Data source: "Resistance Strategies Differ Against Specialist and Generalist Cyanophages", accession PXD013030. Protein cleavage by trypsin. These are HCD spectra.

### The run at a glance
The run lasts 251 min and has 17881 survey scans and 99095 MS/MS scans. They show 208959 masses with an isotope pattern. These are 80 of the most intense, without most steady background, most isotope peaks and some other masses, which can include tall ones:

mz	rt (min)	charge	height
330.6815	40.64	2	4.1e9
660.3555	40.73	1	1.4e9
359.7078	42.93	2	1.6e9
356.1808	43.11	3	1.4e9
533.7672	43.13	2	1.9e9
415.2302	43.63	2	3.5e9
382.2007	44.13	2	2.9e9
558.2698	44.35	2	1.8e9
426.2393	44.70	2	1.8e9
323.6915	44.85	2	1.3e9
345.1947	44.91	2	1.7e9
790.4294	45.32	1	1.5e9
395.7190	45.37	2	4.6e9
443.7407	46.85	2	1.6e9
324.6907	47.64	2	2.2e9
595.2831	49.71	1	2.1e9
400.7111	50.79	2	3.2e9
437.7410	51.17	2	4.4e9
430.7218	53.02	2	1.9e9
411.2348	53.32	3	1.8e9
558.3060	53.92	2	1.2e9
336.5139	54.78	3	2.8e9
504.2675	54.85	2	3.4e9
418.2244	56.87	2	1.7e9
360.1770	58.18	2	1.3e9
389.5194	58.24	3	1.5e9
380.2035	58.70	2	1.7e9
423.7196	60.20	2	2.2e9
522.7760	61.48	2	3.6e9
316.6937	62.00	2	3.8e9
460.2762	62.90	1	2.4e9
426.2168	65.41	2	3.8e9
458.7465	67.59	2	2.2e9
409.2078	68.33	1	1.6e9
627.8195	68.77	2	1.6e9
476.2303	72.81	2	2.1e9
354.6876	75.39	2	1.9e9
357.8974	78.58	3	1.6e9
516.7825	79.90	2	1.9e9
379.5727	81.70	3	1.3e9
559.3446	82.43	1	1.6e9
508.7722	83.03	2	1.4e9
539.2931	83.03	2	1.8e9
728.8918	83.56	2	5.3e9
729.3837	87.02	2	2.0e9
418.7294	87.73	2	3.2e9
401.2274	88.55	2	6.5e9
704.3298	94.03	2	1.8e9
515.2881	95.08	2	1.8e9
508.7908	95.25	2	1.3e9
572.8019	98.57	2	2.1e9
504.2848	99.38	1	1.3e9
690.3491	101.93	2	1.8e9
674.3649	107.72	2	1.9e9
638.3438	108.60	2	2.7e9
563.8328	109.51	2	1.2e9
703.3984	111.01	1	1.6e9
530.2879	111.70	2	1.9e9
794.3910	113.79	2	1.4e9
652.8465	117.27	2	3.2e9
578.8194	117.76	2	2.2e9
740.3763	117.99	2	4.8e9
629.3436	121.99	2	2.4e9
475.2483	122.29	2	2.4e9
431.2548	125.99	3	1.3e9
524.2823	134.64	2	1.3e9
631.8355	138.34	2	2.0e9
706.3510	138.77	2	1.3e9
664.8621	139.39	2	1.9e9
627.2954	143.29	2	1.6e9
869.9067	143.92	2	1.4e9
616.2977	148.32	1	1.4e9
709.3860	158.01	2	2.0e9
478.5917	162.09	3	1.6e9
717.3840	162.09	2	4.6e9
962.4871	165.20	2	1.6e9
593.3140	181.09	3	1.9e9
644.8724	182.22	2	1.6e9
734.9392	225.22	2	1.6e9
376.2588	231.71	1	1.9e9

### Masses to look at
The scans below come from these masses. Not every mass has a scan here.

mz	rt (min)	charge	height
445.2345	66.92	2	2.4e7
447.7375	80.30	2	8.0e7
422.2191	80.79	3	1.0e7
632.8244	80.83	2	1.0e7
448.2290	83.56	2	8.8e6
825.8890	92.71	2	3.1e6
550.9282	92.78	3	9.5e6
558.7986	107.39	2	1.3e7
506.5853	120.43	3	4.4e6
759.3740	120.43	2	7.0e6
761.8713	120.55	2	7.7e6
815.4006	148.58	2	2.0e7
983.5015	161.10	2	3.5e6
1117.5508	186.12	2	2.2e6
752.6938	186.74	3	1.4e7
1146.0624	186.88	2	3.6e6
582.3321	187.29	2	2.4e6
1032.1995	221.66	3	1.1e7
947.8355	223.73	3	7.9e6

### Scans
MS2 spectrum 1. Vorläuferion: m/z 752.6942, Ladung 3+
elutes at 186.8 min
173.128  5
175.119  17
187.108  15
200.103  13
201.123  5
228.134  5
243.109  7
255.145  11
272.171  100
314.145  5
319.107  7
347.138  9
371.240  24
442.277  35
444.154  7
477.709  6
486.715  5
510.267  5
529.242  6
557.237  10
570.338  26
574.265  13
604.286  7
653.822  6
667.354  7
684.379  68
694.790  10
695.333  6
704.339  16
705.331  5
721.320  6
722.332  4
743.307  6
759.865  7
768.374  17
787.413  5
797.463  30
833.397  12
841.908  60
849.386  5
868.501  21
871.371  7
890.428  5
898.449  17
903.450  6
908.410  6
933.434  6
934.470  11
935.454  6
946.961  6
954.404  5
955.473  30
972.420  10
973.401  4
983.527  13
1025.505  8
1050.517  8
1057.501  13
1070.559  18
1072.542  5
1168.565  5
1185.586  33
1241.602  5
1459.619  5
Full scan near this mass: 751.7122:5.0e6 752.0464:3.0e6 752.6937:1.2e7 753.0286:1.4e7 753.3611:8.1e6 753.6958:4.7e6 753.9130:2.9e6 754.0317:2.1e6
ID: AAGM(ox)NLFQTVDSDALNQAVPR + a sodium ion in place of a proton (+21.982 Da) (site open) 90%
Fragment annotation: 175.119: y1; 272.171: y2; 371.240: y3; 442.277: y4; 570.338: y5; 684.379: y6; 797.463: y7; 868.501: y8; 983.527: y9; 1070.559: y10; 604.286: y11(2+); 653.822: y12(2+); 704.339: y13(2+); 768.374: y14(2+); 841.908: y15(2+); 898.449: y16(2+); 955.473: y17(2+); 1057.501: y19(2+); 705.331: y19(3+); 200.103: b3; 347.138: b4; 574.265: b6; 849.386: b8; 1459.619: b14; 255.145: y2-NH3; 667.354: y6-NH3; 695.333: y13-H2O(2+); 759.865: y14-NH3(2+); 833.397: y15-NH3(2+); 946.961: y17-NH3(2+); 1025.505: y19-CH4SO(2+); 444.154: b5-NH3; 510.267: b6-CH4SO; 557.237: b6-NH3; 173.128: int(TV-CO); 201.123: int(TV); 228.134: int(NL); 243.109: int(NQ); 314.145: int(NQA); 319.107: int(GM(ox)N)

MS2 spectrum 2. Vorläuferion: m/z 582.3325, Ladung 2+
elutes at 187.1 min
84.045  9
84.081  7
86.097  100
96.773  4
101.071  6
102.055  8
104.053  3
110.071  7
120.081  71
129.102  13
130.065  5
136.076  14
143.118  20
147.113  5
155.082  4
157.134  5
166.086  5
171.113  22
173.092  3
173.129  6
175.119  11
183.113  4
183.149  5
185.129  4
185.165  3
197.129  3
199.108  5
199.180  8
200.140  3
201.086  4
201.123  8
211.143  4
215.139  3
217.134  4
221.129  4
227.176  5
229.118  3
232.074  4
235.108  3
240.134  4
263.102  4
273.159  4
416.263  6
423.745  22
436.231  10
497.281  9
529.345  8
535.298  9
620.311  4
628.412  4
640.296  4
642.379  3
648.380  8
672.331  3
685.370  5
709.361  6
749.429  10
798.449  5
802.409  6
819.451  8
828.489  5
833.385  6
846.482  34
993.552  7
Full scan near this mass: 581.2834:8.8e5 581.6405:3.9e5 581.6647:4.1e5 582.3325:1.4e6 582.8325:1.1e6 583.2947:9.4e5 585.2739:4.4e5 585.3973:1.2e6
ID: AVFPTLVFGGR 99%
Fragment annotation: 175.119: y1; 436.231: y4; 535.298: y5; 648.380: y6; 749.429: y7; 846.482: y8; 423.745: y8(2+); 993.552: y9; 497.281: y9(2+); 171.113: b2; 143.118: a2; 197.129: int(TL-H2O); 199.108: int(PT); 215.139: int(TL); 86.097: immonium L/I; 120.081: immonium F

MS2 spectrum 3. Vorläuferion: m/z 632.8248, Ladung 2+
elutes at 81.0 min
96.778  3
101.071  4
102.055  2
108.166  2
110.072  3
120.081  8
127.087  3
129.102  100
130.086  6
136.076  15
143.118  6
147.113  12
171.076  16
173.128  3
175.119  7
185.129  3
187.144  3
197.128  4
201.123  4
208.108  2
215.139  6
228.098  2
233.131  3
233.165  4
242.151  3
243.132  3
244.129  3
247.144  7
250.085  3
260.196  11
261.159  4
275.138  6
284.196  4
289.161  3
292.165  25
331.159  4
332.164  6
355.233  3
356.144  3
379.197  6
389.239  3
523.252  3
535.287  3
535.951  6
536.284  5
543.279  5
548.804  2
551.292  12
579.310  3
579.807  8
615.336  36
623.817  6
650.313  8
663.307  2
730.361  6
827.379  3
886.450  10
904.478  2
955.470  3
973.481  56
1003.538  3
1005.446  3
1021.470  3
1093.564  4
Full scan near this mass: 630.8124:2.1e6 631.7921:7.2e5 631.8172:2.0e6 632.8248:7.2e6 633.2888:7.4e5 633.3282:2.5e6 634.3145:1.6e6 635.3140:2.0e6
ID: YKSGVDPEELK 99%
Fragment annotation: 147.113: y1; 260.196: y2; 389.239: y3; 615.336: y5; 730.361: y6; 886.450: y8; 973.481: y9; 551.292: y10(2+); 292.165: b2; 379.197: b3; 535.287: b5; 650.313: b6; 1005.446: b9; 129.102: y1-H2O; 130.086: y1-NH3; 955.470: y9-H2O; 275.138: b2-NH3; 623.817: precursor-H2O(2+); 215.139: int(EL-CO); 243.132: int(EL); 244.129: int(SGV); 356.144: int(PEE); 102.055: immonium E; 136.076: immonium Y

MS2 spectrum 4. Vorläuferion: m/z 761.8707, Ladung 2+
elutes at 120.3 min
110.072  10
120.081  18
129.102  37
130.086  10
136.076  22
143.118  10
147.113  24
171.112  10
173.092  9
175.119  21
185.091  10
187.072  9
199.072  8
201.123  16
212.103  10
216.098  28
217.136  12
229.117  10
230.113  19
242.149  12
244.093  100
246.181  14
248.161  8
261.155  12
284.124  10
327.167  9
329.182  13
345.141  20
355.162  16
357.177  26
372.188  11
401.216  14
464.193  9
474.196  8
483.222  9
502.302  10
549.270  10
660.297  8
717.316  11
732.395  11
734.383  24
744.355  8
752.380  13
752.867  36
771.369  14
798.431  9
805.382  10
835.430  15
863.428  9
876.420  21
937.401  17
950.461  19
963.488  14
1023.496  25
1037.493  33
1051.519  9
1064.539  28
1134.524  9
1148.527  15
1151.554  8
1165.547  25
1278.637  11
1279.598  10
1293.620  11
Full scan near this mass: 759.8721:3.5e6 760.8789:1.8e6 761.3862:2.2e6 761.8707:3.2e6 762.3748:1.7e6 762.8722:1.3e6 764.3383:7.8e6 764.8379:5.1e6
ID: QTAAQFAQQGMDVK 99%
Fragment annotation: 147.113: y1; 246.181: y2; 549.270: y5; 805.382: y7; 876.420: y8; 1023.496: y9; 1151.554: y10; 1293.620: y12; 230.113: b2; 372.188: b4; 129.102: y1-H2O; 130.086: y1-NH3; 660.297: y6-NH3; 1134.524: y10-NH3; 212.103: b2-H2O; 284.124: b3-NH3; 355.162: b4-NH3; 483.222: b5-NH3; 752.867: precursor-H2O(2+); 120.081: immonium F

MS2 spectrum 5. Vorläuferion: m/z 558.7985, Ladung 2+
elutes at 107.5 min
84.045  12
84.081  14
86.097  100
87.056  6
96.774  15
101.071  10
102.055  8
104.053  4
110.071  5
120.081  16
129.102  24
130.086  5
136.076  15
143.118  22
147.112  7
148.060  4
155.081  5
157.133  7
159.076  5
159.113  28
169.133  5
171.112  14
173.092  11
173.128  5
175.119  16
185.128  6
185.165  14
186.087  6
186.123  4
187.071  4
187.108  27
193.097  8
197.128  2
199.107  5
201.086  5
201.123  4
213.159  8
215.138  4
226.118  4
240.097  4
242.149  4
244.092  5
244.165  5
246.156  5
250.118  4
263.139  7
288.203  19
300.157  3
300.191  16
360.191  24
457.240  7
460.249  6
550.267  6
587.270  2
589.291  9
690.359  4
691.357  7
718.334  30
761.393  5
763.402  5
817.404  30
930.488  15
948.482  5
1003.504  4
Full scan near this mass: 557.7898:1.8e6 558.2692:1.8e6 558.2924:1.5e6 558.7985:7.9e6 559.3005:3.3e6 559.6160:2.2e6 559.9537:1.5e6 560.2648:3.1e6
ID: SVIVEEGDLR 99%
Fragment annotation: 175.119: y1; 288.203: y2; 460.249: y4; 589.291: y5; 718.334: y6; 817.404: y7; 930.488: y8; 187.108: b2; 300.191: b3; 159.113: a2; 159.076: int(EG-CO); 185.165: int(VI-CO); 187.071: int(EG); 213.159: int(VI); 84.045: immonium E-H2O; 86.097: immonium L/I; 102.055: immonium E

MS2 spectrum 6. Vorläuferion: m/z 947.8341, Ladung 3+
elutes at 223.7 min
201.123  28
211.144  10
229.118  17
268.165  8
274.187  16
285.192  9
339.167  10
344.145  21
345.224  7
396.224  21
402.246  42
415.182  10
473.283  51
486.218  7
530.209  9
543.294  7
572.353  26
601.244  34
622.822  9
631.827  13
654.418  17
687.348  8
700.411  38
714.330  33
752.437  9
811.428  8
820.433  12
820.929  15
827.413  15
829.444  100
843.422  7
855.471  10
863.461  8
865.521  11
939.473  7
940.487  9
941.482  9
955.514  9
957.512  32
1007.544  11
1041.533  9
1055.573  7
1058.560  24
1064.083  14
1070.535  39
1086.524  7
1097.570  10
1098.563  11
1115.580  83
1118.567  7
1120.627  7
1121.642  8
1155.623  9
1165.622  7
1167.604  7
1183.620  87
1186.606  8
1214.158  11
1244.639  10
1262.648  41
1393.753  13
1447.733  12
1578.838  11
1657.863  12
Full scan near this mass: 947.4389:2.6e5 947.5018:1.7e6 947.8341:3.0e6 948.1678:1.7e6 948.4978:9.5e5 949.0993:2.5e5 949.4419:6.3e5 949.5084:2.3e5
ID: DLDADAILKDIPLGQFGTQEQVAGAVR as its M+1 isotope 99%
Fragment annotation: 274.187: y2; 345.224: y3; 402.246: y4; 473.283: y5; 572.353: y6; 700.411: y7; 957.512: y9; 1058.560: y10; 1115.580: y11; 1262.648: y12; 631.827: y12(2+); 1447.733: y14; 1657.863: y16; 1007.544: y19(2+); 1064.083: y20(2+); 1120.627: y21(2+); 229.118: b2; 344.145: b3; 415.182: b4; 530.209: b5; 601.244: b6; 714.330: b7; 827.413: b8; 955.514: b9; 1070.535: b10; 1183.620: b11; 1393.753: b13; 1578.838: b15; 863.461: b16(2+); 940.487: y9-NH3; 1041.533: y10-NH3; 1097.570: y11-H2O; 1098.563: y11-NH3; 1244.639: y12-H2O; 622.822: y12-H2O(2+); 687.348: y13-NH3(2+); 820.433: y16-H2O(2+); 820.929: y16-NH3(2+); 1055.573: y20-NH3(2+); 201.123: a2; 1155.623: a11; 211.144: int(IP); 268.165: int(PLG); 396.224: int(PLGQ); 543.294: int(PLGQF); 941.482: y9-NH3 iso1

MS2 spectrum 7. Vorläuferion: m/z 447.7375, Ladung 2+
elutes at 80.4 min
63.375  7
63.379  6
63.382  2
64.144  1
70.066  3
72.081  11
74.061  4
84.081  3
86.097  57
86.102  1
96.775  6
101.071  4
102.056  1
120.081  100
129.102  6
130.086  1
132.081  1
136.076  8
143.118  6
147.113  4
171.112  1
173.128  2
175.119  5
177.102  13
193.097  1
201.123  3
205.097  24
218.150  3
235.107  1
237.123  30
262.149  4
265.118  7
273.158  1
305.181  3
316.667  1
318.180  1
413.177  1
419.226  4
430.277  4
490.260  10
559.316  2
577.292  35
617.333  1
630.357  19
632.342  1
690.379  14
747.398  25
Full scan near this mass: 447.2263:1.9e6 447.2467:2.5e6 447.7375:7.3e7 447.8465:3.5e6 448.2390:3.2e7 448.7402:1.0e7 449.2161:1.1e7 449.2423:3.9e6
ID: FGLSANSAK 99%
Fragment annotation: 147.113: y1; 218.150: y2; 305.181: y3; 419.226: y4; 490.260: y5; 577.292: y6; 690.379: y7; 747.398: y8; 205.097: b2; 318.180: b3; 129.102: y1-H2O; 130.086: y1-NH3; 201.123: y2-NH3; 237.123: y5-NH3(2+); 177.102: a2; 143.118: int(GL-CO); 171.112: int(GL); 84.081: immonium K-NH3; 86.097: immonium L/I; 120.081: immonium F

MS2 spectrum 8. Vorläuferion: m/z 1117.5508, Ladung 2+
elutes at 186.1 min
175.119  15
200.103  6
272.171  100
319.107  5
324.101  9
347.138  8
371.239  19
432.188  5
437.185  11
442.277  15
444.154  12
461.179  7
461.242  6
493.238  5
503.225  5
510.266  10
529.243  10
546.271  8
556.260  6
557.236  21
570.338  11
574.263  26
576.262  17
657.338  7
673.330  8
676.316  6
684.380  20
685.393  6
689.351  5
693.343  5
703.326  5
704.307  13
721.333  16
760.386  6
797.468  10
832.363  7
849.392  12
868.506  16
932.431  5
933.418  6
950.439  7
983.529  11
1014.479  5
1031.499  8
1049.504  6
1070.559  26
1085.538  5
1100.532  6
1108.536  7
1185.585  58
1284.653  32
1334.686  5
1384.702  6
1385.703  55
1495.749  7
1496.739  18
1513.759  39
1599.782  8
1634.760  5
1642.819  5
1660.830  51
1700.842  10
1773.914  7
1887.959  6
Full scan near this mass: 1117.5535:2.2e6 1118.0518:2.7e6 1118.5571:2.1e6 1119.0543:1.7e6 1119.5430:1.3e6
Relative to scan 1, this peptide measures about 21.97 Da lighter. Recurring here: that scan's y3, y4, y5, y6, y7, y8, y9 and y10.
ID: AAGM(ox)NLFQTVDSDALNQAVPR 99%
Fragment annotation: 175.119: y1; 272.171: y2; 371.239: y3; 442.277: y4; 570.338: y5; 684.380: y6; 797.468: y7; 868.506: y8; 983.529: y9; 1070.559: y10; 1185.585: y11; 1284.653: y12; 1385.703: y13; 1513.759: y14; 1660.830: y15; 1773.914: y16; 1887.959: y17; 200.103: b3; 347.138: b4; 461.179: b5; 574.263: b6; 721.333: b7; 849.392: b8; 950.439: b9; 1049.504: b10; 1495.749: y14-H2O; 1496.739: y14-NH3; 1642.819: y15-H2O; 444.154: b5-NH3; 510.266: b6-CH4SO; 556.260: b6-H2O; 557.236: b6-NH3; 657.338: b7-CH4SO; 703.326: b7-H2O; 704.307: b7-NH3; 832.363: b8-NH3; 932.431: b9-H2O; 933.418: b9-NH3; 1031.499: b10-H2O; 1100.532: b11-CH4SO; 546.271: a6; 693.343: a7; 1108.536: precursor-H2O(2+); 319.107: int(GM(ox)N); 432.188: int(GM(ox)NL)

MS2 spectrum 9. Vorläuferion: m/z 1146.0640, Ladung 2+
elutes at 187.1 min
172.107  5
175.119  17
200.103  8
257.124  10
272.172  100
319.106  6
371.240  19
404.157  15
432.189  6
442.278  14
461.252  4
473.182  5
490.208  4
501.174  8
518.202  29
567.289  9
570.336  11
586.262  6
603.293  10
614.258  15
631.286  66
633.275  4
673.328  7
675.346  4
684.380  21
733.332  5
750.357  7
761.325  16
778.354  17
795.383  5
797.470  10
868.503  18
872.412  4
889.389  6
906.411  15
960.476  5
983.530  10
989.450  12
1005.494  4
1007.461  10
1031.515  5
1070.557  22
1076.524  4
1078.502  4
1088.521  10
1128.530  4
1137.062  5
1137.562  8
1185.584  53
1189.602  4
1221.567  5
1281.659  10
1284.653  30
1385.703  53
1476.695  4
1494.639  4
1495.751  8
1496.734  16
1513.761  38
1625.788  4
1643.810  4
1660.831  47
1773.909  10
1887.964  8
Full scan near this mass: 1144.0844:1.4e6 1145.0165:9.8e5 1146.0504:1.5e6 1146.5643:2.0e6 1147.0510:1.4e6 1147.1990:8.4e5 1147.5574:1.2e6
ID: (cam)-AAGM(ox)NLFQTVDSDALNQAVPR 45%
Fragment annotation: 175.119: y1; 272.172: y2; 371.240: y3; 442.278: y4; 570.336: y5; 684.380: y6; 797.470: y7; 868.503: y8; 983.530: y9; 1070.557: y10; 1185.584: y11; 1284.653: y12; 1385.703: y13; 1513.761: y14; 1660.831: y15; 1773.909: y16; 1887.964: y17; 200.103: b2; 257.124: b3; 404.157: b4; 518.202: b5; 631.286: b6; 778.354: b7; 906.411: b8; 1007.461: b9; 1221.567: b11; 1495.751: y14-H2O; 1496.734: y14-NH3; 1643.810: y15-NH3; 501.174: b5-NH3; 567.289: b6-CH4SO; 614.258: b6-NH3; 761.325: b7-NH3; 889.389: b8-NH3; 989.450: b9-H2O; 1088.521: b10-H2O; 172.107: a2; 490.208: a5; 603.293: a6; 750.357: a7; 1137.062: precursor-H2O(2+); 319.106: int(GM(ox)N); 432.189: int(GM(ox)NL); 1137.562: precursor-H2O(2+) iso1

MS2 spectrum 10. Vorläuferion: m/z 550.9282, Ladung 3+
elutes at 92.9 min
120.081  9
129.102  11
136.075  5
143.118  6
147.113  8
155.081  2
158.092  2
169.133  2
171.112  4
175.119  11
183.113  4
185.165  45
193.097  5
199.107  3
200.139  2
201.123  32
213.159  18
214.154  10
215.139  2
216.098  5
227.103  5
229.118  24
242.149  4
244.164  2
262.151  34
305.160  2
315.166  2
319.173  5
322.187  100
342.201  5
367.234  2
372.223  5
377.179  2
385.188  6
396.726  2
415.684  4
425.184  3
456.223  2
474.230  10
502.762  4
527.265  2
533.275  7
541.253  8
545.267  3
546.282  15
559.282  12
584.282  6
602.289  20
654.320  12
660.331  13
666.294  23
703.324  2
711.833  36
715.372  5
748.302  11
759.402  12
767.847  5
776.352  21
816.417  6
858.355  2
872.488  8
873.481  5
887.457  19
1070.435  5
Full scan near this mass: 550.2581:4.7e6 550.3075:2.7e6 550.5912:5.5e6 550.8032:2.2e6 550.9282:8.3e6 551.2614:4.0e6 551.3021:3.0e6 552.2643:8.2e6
ID: VEDTDSPDRFAVSGR 99%
Fragment annotation: 175.119: y1; 319.173: y3; 396.726: y7(2+); 502.762: y9(2+); 546.282: y10(2+); 654.320: y12(2+); 711.833: y13(2+); 776.352: y14(2+); 229.118: b2; 158.092: y1-NH3; 703.324: y13-NH3(2+); 767.847: y14-NH3(2+); 201.123: a2; 315.166: int(AVSG); 120.081: immonium F

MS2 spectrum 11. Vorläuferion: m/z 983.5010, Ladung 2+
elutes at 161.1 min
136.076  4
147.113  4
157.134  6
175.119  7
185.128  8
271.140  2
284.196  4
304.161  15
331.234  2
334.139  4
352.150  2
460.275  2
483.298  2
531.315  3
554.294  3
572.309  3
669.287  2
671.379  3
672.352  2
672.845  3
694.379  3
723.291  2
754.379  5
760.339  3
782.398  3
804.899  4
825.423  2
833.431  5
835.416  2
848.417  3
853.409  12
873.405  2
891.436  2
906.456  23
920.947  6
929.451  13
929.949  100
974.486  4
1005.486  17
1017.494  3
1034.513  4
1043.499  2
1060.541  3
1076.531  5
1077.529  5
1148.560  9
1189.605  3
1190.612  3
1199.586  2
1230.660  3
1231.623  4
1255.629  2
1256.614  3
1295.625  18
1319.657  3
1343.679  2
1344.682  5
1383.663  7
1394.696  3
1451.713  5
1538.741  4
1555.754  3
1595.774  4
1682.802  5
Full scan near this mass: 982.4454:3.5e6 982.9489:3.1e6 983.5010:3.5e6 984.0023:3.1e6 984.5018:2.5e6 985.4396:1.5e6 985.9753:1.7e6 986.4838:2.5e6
ID: AIVSGSGVFNQPDYAEAIK 99%
Fragment annotation: 147.113: y1; 331.234: y3; 460.275: y4; 531.315: y5; 694.379: y6; 906.456: y8; 1034.513: y9; 1148.560: y10; 1295.625: y11; 1394.696: y12; 1451.713: y13; 1538.741: y14; 1595.774: y15; 1682.802: y16; 891.436: y17(2+); 185.128: b2; 284.196: b3; 572.309: b7; 671.379: b8; 1060.541: b11; 1017.494: y9-NH3; 554.294: b7-H2O; 157.134: a2; 974.486: precursor-H2O(2+); 136.076: immonium Y

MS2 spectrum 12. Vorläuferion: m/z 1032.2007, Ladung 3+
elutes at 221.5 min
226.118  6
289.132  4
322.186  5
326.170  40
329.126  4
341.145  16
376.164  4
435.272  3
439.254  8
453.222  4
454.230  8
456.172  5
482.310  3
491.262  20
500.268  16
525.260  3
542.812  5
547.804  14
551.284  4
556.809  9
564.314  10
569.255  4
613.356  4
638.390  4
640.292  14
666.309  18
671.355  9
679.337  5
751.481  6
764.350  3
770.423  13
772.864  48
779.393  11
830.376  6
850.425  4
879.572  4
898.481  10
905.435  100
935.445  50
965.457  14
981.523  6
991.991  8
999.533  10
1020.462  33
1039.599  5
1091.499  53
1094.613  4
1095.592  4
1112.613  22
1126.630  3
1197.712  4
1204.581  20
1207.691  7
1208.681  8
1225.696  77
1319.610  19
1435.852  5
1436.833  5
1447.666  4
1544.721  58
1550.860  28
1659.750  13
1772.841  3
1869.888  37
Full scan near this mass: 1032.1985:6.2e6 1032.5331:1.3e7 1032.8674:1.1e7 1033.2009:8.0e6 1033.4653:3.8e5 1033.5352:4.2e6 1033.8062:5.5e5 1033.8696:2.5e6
ID: VSC(cam)KPVVQTLLPLDPQDIADPEDEIFR 99%
Fragment annotation: 322.186: y2; 435.272: y3; 564.314: y4; 679.337: y5; 905.435: y7; 453.222: y7(2+); 1020.462: y8; 1091.499: y9; 1204.581: y10; 1319.610: y11; 1447.666: y12; 1544.721: y13; 772.864: y13(2+); 1659.750: y14; 830.376: y14(2+); 1772.841: y15; 1869.888: y16; 935.445: y16(2+); 991.991: y17(2+); 671.355: b6; 770.423: b7; 898.481: b8; 999.533: b9; 500.268: b9(2+); 1112.613: b10; 556.809: b10(2+); 1225.696: b11; 613.356: b11(2+); 1550.860: b14; 764.350: y13-NH3(2+); 329.126: b3-H2O; 981.523: b9-H2O; 491.262: b9-H2O(2+); 547.804: b10-H2O(2+); 1207.691: b11-H2O; 226.118: int(PQ); 289.132: int(C(cam)K); 326.170: int(PLD); 341.145: int(DPQ); 376.164: int(SC(cam)K); 439.254: int(LPLD); 454.230: int(LDPQ); 456.172: int(DPQD); 551.284: int(PLDPQ); 638.390: int(PVVQTL); 640.292: int(PQDIAD); 666.309: int(PLDPQD)

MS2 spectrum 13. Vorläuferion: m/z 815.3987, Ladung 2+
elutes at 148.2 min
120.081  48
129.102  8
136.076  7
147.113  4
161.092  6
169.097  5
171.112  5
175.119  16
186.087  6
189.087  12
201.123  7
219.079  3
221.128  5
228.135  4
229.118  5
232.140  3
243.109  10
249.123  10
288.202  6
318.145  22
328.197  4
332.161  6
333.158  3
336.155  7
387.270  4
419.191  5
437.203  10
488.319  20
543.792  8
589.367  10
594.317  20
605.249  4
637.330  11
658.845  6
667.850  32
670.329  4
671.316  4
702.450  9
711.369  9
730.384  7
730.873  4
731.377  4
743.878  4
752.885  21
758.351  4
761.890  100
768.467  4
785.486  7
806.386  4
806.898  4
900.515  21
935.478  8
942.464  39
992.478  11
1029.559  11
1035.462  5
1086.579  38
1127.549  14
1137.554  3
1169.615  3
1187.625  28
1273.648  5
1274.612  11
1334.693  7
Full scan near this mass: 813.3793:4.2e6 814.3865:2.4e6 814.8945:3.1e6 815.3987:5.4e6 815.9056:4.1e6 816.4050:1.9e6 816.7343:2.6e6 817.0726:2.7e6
ID: GQGLFGQPDGDVNLGR 99%
Fragment annotation: 175.119: y1; 232.140: y2; 730.384: y7; 942.464: y9; 1127.549: y11; 1274.612: y12; 186.087: b2; 243.109: b3; 328.197: y3-NH3; 670.329: b7-H2O; 671.316: b7-NH3; 333.158: int(FGQ); 120.081: immonium F

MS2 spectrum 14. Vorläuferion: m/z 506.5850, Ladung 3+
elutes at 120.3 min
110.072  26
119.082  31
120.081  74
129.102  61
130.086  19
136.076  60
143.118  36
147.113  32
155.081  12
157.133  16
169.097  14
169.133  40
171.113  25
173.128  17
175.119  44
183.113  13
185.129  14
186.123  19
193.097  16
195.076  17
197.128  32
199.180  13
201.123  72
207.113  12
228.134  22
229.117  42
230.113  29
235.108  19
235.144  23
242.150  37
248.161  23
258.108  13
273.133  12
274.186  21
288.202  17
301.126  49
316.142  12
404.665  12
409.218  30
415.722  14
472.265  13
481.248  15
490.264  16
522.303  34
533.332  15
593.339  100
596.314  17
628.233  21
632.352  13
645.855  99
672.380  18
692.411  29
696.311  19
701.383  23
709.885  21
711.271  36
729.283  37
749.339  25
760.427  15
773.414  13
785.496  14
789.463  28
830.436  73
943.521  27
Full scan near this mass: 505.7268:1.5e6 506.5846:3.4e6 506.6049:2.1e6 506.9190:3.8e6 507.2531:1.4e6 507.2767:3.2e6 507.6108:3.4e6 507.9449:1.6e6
ID: HYPDDTPVAIAYR 99%
Fragment annotation: 175.119: y1; 409.218: y3; 522.303: y4; 593.339: y5; 692.411: y6; 789.463: y7; 301.126: b2; 628.233: b5; 729.283: b6; 711.271: b6-H2O; 404.665: b7-H2O(2+); 273.133: a2; 110.072: immonium H; 136.076: immonium Y

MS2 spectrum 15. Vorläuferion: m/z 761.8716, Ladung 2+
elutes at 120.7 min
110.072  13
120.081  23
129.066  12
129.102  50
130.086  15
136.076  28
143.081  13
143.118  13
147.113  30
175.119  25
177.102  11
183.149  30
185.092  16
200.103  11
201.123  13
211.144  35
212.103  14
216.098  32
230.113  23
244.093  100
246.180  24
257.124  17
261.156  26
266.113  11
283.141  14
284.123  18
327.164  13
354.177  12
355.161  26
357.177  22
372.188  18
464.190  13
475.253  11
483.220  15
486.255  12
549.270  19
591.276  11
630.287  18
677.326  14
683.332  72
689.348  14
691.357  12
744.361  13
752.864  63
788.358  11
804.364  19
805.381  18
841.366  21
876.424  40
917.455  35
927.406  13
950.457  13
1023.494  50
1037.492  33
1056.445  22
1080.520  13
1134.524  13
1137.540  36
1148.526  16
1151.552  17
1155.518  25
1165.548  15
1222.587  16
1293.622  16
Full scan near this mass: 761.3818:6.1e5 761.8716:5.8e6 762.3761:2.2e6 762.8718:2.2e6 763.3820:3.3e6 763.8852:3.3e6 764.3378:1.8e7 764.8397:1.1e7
Same precursor as scan 4 and at about the same time. Shared peaks include that scan's y1, y2, y5, y7, y8, y9, y10 and y12.
ID: QTAAQFAQQGMDVK 99%
Fragment annotation: 147.113: y1; 246.180: y2; 549.270: y5; 677.326: y6; 805.381: y7; 876.424: y8; 1023.494: y9; 1151.552: y10; 1222.587: y11; 1293.622: y12; 230.113: b2; 372.188: b4; 129.102: y1-H2O; 130.086: y1-NH3; 788.358: y7-NH3; 1134.524: y10-NH3; 212.103: b2-H2O; 283.141: b3-H2O; 284.123: b3-NH3; 354.177: b4-H2O; 355.161: b4-NH3; 483.220: b5-NH3; 630.287: b6-NH3; 752.864: precursor-H2O(2+); 120.081: immonium F

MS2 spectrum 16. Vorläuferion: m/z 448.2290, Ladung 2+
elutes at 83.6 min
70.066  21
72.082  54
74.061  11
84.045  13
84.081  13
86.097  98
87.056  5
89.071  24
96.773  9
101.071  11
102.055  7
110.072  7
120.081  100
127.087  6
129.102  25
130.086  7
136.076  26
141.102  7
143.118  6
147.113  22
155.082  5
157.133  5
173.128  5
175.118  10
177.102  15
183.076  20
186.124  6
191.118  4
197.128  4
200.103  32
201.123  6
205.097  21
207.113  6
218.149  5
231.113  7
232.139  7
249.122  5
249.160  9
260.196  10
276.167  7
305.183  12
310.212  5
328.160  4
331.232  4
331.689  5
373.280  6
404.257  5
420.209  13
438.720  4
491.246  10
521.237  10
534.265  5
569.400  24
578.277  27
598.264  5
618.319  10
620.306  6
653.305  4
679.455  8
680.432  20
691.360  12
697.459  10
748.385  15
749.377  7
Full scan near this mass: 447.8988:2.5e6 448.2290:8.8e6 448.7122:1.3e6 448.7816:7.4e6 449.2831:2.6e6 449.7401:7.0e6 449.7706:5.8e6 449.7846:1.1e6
Relative to scan 7, this peptide measures about 0.98 Da heavier. Shared peaks include scan 7's b2, y1, y2 and y3. Shifted by that mass: scan 7's y4 to 420.209, y5 to 491.246, y6 to 578.277, y7 to 691.360, y8 to 748.385.
ID: FGLSAN(deam)SAK 99%
Fragment annotation: 147.113: y1; 218.149: y2; 305.183: y3; 420.209: y4; 491.246: y5; 578.277: y6; 691.360: y7; 748.385: y8; 205.097: b2; 129.102: y1-H2O; 130.086: y1-NH3; 201.123: y2-NH3; 177.102: a2; 84.081: immonium K-NH3; 86.097: immonium L/I; 120.081: immonium F

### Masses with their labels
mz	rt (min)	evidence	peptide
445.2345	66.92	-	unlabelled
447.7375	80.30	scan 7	FGLSANSAK
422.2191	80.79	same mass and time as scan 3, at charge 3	YKSGVDPEELK
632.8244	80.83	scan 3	YKSGVDPEELK
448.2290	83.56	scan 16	FGLSAN(deam)SAK
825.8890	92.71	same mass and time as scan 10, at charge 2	VEDTDSPDRFAVSGR
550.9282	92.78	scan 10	VEDTDSPDRFAVSGR
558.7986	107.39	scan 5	SVIVEEGDLR
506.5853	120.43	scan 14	HYPDDTPVAIAYR
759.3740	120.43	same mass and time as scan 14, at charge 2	HYPDDTPVAIAYR
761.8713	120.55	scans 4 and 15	QTAAQFAQQGMDVK
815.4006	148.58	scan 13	GQGLFGQPDGDVNLGR
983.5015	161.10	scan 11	AIVSGSGVFNQPDYAEAIK
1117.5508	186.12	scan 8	AAGM(ox)NLFQTVDSDALNQAVPR
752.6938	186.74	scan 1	AAGM(ox)NLFQTVDSDALNQAVPR with a sodium ion in place of a proton (+21.982 Da); the site is not settled
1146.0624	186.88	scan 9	(cam)-AAGM(ox)NLFQTVDSDALNQAVPR (only a guess)
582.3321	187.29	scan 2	AVFPTLVFGGR
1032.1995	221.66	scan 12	VSC(cam)KPVVQTLLPLDPQDIADPEDEIFR
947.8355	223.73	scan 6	DLDADAILKDIPLGQFGTQEQVAGAVR as its M+1 isotope